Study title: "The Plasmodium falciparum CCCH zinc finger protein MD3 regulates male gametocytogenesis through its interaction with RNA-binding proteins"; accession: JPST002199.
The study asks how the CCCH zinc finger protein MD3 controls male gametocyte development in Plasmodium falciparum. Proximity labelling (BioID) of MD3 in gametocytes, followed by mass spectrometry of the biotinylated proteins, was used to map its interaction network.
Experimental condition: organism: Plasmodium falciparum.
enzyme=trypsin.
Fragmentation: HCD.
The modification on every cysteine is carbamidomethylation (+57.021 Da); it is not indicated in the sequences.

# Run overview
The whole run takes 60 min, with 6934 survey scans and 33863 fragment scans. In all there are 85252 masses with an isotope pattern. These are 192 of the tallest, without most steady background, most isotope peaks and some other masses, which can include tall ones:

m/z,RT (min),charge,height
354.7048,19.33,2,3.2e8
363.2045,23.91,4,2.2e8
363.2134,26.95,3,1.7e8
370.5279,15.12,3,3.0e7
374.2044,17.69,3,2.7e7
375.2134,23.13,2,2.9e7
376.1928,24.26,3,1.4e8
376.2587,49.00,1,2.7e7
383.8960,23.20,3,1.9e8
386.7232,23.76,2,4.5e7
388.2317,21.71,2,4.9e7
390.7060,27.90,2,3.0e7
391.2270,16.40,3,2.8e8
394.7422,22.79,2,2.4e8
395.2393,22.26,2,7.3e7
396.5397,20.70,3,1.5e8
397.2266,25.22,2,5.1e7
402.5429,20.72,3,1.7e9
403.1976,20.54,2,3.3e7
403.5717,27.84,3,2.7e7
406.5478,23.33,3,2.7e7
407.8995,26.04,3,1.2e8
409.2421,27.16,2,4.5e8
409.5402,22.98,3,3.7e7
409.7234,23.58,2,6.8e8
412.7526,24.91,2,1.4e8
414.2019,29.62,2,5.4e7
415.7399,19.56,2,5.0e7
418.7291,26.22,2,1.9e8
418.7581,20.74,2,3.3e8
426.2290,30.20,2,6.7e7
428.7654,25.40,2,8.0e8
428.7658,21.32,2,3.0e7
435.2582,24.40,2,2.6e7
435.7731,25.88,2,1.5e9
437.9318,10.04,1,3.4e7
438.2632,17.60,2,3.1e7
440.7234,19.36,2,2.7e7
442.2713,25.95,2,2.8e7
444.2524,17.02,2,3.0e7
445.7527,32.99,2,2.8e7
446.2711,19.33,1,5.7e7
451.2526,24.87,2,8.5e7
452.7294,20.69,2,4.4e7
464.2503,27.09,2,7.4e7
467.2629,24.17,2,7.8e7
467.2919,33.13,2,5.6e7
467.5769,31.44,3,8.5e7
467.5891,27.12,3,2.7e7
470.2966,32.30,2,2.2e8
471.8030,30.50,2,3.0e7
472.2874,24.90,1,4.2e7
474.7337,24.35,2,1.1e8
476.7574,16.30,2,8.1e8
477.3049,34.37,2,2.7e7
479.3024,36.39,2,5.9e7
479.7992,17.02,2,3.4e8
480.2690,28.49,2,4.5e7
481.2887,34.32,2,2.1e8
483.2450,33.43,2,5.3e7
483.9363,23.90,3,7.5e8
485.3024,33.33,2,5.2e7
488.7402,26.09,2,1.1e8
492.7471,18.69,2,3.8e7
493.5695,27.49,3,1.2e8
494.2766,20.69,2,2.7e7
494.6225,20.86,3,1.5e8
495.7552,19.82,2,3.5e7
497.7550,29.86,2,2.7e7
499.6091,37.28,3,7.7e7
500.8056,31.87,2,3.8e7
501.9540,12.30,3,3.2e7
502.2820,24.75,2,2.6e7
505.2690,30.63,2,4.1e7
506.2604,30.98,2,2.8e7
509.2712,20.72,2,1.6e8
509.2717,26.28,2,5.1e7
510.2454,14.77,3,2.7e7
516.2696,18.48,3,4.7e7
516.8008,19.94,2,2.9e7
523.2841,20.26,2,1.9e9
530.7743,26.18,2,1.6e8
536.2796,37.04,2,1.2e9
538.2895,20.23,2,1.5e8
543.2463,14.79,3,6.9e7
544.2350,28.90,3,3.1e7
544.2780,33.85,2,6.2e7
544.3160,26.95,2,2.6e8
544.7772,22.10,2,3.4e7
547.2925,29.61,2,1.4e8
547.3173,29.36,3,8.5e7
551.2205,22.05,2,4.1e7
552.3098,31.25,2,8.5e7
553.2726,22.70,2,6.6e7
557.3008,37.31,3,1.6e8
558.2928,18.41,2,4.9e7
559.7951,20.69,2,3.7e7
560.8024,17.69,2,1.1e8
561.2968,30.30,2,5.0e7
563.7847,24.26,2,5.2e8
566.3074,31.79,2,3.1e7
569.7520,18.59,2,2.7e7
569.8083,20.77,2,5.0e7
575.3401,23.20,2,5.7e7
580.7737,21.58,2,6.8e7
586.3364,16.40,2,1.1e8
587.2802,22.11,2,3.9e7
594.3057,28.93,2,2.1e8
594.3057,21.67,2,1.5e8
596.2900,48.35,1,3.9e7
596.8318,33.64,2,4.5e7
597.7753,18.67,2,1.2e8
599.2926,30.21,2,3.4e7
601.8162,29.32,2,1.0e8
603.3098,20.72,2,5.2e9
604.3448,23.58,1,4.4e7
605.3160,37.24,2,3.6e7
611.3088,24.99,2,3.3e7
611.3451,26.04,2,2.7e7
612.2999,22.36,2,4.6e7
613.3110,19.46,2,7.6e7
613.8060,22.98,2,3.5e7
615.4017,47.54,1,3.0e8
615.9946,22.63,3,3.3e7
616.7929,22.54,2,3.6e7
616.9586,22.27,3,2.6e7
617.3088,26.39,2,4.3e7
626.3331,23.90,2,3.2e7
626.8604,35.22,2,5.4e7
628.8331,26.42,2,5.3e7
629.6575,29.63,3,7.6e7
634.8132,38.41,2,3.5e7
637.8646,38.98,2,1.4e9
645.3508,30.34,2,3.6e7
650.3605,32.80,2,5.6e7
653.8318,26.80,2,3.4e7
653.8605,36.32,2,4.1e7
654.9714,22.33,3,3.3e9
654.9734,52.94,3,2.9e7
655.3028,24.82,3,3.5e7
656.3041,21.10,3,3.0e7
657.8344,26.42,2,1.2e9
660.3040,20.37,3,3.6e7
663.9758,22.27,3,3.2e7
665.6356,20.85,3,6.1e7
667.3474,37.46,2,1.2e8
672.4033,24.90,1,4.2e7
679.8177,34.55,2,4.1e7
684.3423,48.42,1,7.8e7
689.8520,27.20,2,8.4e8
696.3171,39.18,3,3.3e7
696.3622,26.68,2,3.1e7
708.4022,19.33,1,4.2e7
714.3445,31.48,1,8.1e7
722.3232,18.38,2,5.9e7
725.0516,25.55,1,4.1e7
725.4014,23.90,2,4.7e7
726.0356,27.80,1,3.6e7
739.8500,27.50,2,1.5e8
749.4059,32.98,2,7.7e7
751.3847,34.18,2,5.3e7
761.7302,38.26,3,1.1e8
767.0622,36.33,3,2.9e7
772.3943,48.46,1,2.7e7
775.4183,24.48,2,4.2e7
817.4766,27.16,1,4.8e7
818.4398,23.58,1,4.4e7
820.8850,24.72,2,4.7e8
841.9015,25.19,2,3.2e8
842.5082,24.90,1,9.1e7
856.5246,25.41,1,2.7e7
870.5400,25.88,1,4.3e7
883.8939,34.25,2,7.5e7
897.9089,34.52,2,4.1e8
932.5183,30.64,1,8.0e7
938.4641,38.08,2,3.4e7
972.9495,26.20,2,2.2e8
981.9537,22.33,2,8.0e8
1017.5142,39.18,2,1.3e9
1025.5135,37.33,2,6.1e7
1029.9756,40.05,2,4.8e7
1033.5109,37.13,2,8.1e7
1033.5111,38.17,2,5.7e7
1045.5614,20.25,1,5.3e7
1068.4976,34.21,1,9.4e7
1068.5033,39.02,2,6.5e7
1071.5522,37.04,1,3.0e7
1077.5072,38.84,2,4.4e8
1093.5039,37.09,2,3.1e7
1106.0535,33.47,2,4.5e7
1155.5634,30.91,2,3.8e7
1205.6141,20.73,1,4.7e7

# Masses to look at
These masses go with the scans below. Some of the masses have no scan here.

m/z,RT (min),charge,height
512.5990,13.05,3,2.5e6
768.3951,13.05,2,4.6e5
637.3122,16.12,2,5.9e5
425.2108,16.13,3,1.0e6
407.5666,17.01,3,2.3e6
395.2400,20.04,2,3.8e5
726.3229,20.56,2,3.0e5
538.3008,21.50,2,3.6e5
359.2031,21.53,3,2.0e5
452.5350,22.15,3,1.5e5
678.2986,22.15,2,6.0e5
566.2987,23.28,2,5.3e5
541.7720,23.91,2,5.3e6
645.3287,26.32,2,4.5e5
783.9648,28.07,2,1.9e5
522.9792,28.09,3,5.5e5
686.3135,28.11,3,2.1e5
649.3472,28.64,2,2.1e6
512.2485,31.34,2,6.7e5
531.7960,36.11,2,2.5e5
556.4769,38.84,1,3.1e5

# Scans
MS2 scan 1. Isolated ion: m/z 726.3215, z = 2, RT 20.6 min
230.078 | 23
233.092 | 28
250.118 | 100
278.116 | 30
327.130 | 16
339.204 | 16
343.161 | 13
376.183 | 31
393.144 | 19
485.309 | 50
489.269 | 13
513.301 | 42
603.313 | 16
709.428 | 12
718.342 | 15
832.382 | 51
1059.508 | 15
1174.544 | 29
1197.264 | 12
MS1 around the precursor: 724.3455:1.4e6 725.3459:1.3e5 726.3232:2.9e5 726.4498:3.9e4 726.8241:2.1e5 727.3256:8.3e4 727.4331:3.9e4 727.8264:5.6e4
Suggested sequence: NYDNINDNINDK, 0.99
Assignments:
- a2, 250.12
- y7, 832.38
- y3, 376.18
- b2, 278.12
- y10, 1174.54
- internal DN, 230.08
- b3, 393.14
- y5, 603.31
- y6, 718.34
- y9, 1059.51
- y4, 489.27
- internal DNI, 343.16

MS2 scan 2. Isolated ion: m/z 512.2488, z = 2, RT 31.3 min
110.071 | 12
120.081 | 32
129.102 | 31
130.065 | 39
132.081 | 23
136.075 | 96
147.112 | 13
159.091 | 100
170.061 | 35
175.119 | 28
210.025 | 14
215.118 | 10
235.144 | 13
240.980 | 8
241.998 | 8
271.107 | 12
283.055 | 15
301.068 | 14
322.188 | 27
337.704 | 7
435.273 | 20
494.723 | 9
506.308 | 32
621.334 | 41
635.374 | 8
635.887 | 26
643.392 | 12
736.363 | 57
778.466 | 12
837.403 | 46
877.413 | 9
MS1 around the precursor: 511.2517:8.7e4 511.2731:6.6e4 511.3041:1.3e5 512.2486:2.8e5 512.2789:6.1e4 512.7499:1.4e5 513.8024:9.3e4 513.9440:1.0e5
Suggested sequence: WTDDAIFR, 0.99
Assignments:
- imm(W), 159.09
- y6, 736.36
- y7, 837.40
- y5, 621.33
- imm(F), 120.08
- y4, 506.31
- y1, 175.12
- y2, 322.19
- y3, 435.27

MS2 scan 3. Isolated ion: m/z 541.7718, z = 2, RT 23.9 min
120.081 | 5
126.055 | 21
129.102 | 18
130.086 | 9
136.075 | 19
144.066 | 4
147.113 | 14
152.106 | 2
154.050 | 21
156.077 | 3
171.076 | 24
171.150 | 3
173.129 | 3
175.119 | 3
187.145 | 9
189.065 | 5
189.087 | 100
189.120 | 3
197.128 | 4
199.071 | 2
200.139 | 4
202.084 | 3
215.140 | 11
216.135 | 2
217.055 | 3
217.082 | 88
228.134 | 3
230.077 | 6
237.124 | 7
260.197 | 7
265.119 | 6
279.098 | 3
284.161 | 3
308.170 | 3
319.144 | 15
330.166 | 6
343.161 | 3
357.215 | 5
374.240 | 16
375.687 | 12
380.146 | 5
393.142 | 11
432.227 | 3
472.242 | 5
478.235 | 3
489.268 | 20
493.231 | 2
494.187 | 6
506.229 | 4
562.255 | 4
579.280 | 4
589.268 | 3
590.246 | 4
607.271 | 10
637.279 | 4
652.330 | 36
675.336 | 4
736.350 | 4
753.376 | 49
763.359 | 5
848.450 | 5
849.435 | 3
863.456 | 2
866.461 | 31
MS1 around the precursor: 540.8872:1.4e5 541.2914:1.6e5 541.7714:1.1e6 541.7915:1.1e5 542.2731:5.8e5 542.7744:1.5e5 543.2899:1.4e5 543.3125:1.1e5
Suggested sequence: SELTYDNLK, 0.99
Assignments:
- a2, 189.09
- b2, 217.08
- y6, 753.38
- y5, 652.33
- y7, 866.46
- y4, 489.27
- imm(Y), 136.08
- y1-18, 129.10
- y3, 374.24
- y1, 147.11
- internal YDN, 393.14
- internal LT, 215.14
- internal LT-28, 187.15
- y1-17, 130.09
- y2, 260.20
- internal TY-28, 237.12
- internal TYDN, 494.19
- internal TY, 265.12
- b3, 330.17
- internal DN, 230.08
- internal TYD, 380.15
- y3-17, 357.22
- y4-17, 472.24
- y7-18, 848.45
- internal LT-18, 197.13
- y6-17, 736.35
- internal NL-28, 200.14
- y7-17, 849.44
- internal NL, 228.13
- internal YD, 279.10
- internal DNL, 343.16
- internal DN-28, 202.08
- b2-18, 199.07
- internal LTYD, 493.23

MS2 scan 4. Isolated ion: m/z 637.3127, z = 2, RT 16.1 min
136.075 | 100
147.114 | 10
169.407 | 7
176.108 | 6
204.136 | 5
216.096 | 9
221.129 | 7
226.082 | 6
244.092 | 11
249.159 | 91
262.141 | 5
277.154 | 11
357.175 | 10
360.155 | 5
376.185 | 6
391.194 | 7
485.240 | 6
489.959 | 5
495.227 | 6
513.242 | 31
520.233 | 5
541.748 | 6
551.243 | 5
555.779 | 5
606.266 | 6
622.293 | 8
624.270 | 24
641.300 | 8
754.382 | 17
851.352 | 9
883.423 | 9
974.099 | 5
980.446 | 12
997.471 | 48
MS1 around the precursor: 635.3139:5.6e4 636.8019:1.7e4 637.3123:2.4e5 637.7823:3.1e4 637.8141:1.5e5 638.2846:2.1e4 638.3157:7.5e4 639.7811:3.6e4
Suggested sequence: YINEIQHNDK, 0.99
Assignments:
- imm(Y), 136.08
- a2, 249.16
- y8, 997.47
- y4, 513.24
- y5-17, 624.27
- y6, 754.38
- y8-17, 980.45
- b2, 277.15
- internal NE, 244.09
- y1, 147.11
- internal INE, 357.18
- internal NE-28, 216.10
- y7, 883.42
- y5, 641.30
- b3, 391.19
- y3, 376.19
- y4-18, 495.23
- internal NE-18, 226.08
- y9^2+, 555.78
- b4, 520.23
- y2, 262.14

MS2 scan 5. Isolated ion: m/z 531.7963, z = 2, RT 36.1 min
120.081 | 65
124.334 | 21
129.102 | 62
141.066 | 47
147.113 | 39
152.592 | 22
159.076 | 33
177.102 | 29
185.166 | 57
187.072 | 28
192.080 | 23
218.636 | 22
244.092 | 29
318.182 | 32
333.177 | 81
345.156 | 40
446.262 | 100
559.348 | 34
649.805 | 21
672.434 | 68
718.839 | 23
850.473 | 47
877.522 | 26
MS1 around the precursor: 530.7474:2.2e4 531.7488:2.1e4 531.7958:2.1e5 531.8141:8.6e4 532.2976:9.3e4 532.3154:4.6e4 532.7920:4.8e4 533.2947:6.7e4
Suggested sequence: DAGFLLLEGK, 0.99
Assignments:
- y4, 446.26
- y3, 333.18
- y6, 672.43
- imm(F), 120.08
- y1-18, 129.10
- y1, 147.11
- y5, 559.35
- a2, 159.08
- internal GFL, 318.18
- b3, 244.09
- b2, 187.07

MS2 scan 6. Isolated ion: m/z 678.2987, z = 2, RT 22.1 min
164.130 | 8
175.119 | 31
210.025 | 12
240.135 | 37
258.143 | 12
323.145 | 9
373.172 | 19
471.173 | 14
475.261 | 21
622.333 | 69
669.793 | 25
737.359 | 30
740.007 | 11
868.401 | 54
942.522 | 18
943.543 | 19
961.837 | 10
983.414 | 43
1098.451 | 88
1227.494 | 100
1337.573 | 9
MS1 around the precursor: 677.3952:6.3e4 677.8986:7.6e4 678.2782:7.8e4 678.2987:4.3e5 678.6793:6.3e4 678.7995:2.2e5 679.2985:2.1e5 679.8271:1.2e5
Suggested sequence: KEDDMDFSNVR, 0.99
Assignments:
- y10, 1227.49
- y9, 1098.45
- y5, 622.33
- y7, 868.40
- y8, 983.41
- b2-18, 240.14
- y1, 175.12
- y6, 737.36
- p-17^2+, 669.79
- y4, 475.26
- b3, 373.17
- b4-17, 471.17
- b2, 258.14

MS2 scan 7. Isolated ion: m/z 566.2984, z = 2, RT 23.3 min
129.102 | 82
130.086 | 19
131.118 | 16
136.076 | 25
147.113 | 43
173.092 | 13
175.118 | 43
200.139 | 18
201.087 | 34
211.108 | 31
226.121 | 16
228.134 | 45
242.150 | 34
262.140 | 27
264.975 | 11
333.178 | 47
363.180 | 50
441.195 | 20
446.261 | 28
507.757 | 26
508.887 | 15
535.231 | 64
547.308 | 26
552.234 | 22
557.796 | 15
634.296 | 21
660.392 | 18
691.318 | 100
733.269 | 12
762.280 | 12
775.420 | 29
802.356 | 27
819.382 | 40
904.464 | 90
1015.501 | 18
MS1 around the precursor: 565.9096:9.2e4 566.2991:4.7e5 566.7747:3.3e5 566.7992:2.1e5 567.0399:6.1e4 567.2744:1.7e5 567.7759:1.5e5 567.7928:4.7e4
Suggested sequence: VQEDLTIADK, 0.99
Assignments:
- y8, 904.46
- y1-18, 129.10
- y3, 333.18
- b2, 228.13
- y1, 147.11
- b2-17, 211.11
- y7, 775.42
- y4, 446.26
- y2, 262.14
- y5, 547.31
- y9-18^2+, 507.76
- y1-17, 130.09
- y6, 660.39
- y9-17, 1015.50
- a2, 200.14
Likely co-fragmented peptide: EALQGVGDMGR [z=2] - y1 175.12, b2 201.09, y3 363.18, y5 535.23, y6 634.30, y7 691.32, y8 819.38

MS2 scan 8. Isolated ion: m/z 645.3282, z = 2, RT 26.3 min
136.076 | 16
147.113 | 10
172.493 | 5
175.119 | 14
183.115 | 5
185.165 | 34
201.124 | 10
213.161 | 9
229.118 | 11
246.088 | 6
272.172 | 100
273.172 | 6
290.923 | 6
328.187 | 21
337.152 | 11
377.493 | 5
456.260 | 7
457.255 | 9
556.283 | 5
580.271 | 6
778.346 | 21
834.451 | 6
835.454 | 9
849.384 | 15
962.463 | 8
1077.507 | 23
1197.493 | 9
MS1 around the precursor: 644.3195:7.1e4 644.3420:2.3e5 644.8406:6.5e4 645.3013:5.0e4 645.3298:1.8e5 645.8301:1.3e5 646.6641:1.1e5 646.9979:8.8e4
Suggested sequence: LVDLAYNNDPR, 0.99
Assignments:
- y2, 272.17
- a2, 185.17
- y9, 1077.51
- y6, 778.35
- b3, 328.19
- imm(Y), 136.08
- y7, 849.38
- y1, 175.12
- internal DL, 229.12
- internal DL-28, 201.12
- b2, 213.16
- y8, 962.46
- y10-17^2+, 580.27

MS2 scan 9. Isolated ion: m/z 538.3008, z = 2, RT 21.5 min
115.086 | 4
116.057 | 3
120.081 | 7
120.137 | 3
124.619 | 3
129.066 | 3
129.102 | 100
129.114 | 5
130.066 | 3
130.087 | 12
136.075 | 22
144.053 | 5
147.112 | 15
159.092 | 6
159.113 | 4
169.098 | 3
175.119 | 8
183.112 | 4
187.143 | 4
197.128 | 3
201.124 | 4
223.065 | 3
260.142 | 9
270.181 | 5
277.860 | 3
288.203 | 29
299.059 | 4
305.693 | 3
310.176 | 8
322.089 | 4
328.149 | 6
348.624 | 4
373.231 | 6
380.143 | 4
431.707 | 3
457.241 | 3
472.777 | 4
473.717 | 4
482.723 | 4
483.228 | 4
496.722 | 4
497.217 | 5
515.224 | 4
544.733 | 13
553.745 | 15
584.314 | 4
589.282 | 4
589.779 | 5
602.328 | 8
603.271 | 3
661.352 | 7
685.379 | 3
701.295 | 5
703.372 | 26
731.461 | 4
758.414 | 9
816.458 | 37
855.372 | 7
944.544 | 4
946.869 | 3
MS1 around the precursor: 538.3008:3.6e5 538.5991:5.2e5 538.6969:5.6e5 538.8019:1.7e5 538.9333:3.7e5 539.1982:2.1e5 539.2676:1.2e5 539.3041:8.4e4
Suggested sequence: MKITQADLR, 0.99
Assignments:
- y7, 816.46
- y2, 288.20
- y6, 703.37
- b2, 260.14
- y1, 175.12
- b5, 602.33
- b3, 373.23
- imm(R), 129.11
- y8^2+, 472.78
- y8, 944.54
- b5-18, 584.31
- b4-17, 457.24

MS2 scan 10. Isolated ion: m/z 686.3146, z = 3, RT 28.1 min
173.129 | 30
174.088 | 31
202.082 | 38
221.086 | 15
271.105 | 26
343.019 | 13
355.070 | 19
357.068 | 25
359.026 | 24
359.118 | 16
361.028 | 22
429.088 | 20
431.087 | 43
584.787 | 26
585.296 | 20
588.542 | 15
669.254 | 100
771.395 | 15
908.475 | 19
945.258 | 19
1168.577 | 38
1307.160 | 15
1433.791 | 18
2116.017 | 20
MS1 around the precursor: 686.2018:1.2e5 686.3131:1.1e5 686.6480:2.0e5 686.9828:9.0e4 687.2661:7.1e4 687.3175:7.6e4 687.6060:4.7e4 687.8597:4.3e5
Suggested sequence: NSSINDEEPYHYTNFVK, 0.90
Assignments:
- b2, 202.08
- y9, 1168.58
- a2, 174.09
- b3-18, 271.11
- y9^2+, 584.79
- y7, 908.48
- internal NDE, 359.12
- y6, 771.40

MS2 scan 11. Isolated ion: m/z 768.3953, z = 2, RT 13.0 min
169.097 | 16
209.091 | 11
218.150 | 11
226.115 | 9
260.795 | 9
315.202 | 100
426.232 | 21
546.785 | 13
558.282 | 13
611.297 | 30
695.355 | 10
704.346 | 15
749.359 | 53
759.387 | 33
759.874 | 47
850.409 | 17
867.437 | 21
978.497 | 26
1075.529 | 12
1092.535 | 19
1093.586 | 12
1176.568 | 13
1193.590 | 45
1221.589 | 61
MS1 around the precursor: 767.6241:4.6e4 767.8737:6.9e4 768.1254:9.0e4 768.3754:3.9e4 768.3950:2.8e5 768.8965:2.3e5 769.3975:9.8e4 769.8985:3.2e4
Suggested sequence: RGYVASDTKNEPAK, 0.99
Assignments:
- y3, 315.20
- b11, 1221.59
- b7, 749.36
- p-17^2+, 759.87
- a11, 1193.59
- p-18^2+, 759.39
- b11^2+, 611.30
- b9, 978.50
- y4-18, 426.23
- b10, 1092.54
- b8, 850.41
- internal PA, 169.10
- y5, 558.28
- b10^2+, 546.79
- b10-17, 1075.53
- y2, 218.15
- b13^2+, 695.36

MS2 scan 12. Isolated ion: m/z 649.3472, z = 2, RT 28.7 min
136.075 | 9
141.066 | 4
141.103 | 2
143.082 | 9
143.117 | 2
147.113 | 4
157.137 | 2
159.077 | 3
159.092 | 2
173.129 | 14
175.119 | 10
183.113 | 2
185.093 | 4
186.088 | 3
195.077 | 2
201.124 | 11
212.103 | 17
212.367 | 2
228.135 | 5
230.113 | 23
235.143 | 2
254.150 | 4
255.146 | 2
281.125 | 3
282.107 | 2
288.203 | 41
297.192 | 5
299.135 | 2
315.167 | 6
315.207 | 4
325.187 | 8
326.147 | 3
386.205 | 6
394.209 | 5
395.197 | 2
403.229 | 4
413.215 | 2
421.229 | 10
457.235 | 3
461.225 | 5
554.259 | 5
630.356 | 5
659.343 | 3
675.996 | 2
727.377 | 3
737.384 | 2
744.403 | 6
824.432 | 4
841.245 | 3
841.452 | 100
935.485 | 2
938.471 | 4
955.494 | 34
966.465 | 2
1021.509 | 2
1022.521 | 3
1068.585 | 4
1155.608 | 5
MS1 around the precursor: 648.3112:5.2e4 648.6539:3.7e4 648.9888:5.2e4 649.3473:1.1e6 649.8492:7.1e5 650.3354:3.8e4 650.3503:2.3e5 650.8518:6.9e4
Suggested sequence: AASLNPNNLDIR, 0.99
Assignments:
- y7, 841.45
- y2, 288.20
- y8, 955.49
- b3, 230.11
- b3-18, 212.10
- internal SL-28, 173.13
- internal SL, 201.12
- y7^2+, 421.23
- y1, 175.12
- b2, 143.08
- b4-18, 325.19
- internal SLN, 315.17
- y6, 744.40
- y3-17, 386.21
- y5, 630.36
- internal PNNLD, 554.26
- y10, 1155.61
- internal LN, 228.14
- y7-17, 824.43
- y9, 1068.59
- y8-17, 938.47
- y3, 403.23
- internal AS-18, 141.07
- internal NPN, 326.15
- b5, 457.24
- y6-17, 727.38
- internal AS, 159.08
- internal SL-18, 183.11

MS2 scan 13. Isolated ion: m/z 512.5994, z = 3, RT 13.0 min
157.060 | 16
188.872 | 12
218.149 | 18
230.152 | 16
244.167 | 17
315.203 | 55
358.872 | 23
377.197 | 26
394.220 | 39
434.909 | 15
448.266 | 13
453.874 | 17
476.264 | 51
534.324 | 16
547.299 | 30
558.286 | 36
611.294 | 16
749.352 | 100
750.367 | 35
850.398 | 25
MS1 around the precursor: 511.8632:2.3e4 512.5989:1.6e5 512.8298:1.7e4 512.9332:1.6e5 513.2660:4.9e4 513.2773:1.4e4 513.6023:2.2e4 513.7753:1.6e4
Same neutral mass as scan 11, in a different charge state and at about the same time. The peaks in common include that scan's b7, b8, b11^2+, y2, y3 and y5.
Suggested sequence: RGYVASDTKNEPAK, 0.99
Assignments:
- b7, 749.35
- y3, 315.20
- b4, 476.26
- y7^2+, 394.22
- y5, 558.29
- b5, 547.30
- b3, 377.20
- b8, 850.40
- y2, 218.15
- b11^2+, 611.29
- internal TK, 230.15
- a4, 448.27

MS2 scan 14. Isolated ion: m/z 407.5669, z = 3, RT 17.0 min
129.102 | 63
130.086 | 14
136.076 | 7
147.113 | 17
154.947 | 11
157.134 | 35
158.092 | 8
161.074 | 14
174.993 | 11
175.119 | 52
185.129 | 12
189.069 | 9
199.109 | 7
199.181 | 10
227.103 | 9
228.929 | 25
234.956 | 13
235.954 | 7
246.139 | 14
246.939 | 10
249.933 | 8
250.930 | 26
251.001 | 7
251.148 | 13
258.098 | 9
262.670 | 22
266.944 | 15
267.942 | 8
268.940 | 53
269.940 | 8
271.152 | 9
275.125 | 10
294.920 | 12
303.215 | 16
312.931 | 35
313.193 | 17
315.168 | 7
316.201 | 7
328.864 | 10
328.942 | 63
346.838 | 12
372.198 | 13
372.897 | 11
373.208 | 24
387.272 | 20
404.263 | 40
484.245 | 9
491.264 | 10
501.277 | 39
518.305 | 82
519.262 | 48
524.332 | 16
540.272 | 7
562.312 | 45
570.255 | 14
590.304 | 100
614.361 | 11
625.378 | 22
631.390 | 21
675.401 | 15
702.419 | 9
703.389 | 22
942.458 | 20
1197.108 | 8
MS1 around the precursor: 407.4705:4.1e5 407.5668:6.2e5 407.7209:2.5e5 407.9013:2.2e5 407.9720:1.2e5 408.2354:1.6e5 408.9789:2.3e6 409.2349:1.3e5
Suggested sequence: NRTFALNTKR, 0.99
Assignments:
- b5, 590.30
- y4, 518.31
- y1, 175.12
- b4, 519.26
- a5, 562.31
- y3, 404.26
- y4-17, 501.28
- b6, 703.39
- y5, 631.39
- y2, 303.22
- b3, 372.20
- y5-17, 614.36
- y6, 702.42
- b2, 271.15
- y1-17, 158.09
- y5^2+, 316.20

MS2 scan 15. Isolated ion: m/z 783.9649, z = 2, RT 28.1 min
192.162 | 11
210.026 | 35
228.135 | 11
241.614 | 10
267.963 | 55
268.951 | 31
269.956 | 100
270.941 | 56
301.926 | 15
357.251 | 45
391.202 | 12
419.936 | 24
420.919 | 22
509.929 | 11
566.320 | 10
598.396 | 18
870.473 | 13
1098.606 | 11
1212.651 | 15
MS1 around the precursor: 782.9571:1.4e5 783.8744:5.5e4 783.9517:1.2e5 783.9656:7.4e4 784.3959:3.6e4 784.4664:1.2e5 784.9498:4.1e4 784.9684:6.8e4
Suggested sequence: KIINNEGTVLQPLK, 0.90
Assignments:
- y3, 357.25
- y5, 598.40
- y11, 1212.65
- b8, 870.47
- y10, 1098.61
- b5-17, 566.32

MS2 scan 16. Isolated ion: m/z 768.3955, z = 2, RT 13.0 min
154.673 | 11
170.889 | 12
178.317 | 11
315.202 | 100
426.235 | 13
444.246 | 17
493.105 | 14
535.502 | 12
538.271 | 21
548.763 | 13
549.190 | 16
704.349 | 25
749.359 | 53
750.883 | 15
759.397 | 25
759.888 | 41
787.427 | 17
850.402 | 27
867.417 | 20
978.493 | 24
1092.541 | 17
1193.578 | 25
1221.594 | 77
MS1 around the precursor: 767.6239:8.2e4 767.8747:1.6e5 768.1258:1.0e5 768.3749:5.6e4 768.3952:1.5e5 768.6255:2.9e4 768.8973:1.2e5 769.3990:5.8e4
Same neutral mass as scan 13, at another charge and at about the same time. The peaks in common include scan 13's b7, b8 and y3.
Suggested sequence: RGYVASDTKNEPAK, 0.90
Assignments:
- y3, 315.20
- b11, 1221.59
- b7, 749.36
- p-17^2+, 759.89
- b8, 850.40
- p-18^2+, 759.40
- b9, 978.49
- b10, 1092.54
- y4, 444.25
- y7, 787.43
- y4-18, 426.24

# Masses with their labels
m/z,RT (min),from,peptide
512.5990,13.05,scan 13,RGYVASDTKNEPAK
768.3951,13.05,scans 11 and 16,RGYVASDTKNEPAK
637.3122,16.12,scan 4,YINEIQHNDK
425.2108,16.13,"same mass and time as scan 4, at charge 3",YINEIQHNDK
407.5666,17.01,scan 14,NRTFALNTKR
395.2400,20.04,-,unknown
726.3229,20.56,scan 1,NYDNINDNINDK
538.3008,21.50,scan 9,MKITQADLR
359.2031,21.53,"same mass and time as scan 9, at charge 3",MKITQADLR
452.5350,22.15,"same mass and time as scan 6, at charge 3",KEDDMDFSNVR
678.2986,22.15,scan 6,KEDDMDFSNVR
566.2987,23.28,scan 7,VQEDLTIADK
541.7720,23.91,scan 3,SELTYDNLK
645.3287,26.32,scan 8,LVDLAYNNDPR
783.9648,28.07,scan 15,KIINNEGTVLQPLK
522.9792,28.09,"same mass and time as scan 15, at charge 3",KIINNEGTVLQPLK
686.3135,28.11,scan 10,NSSINDEEPYHYTNFVK
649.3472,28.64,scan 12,AASLNPNNLDIR
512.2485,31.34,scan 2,WTDDAIFR
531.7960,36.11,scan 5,DAGFLLLEGK
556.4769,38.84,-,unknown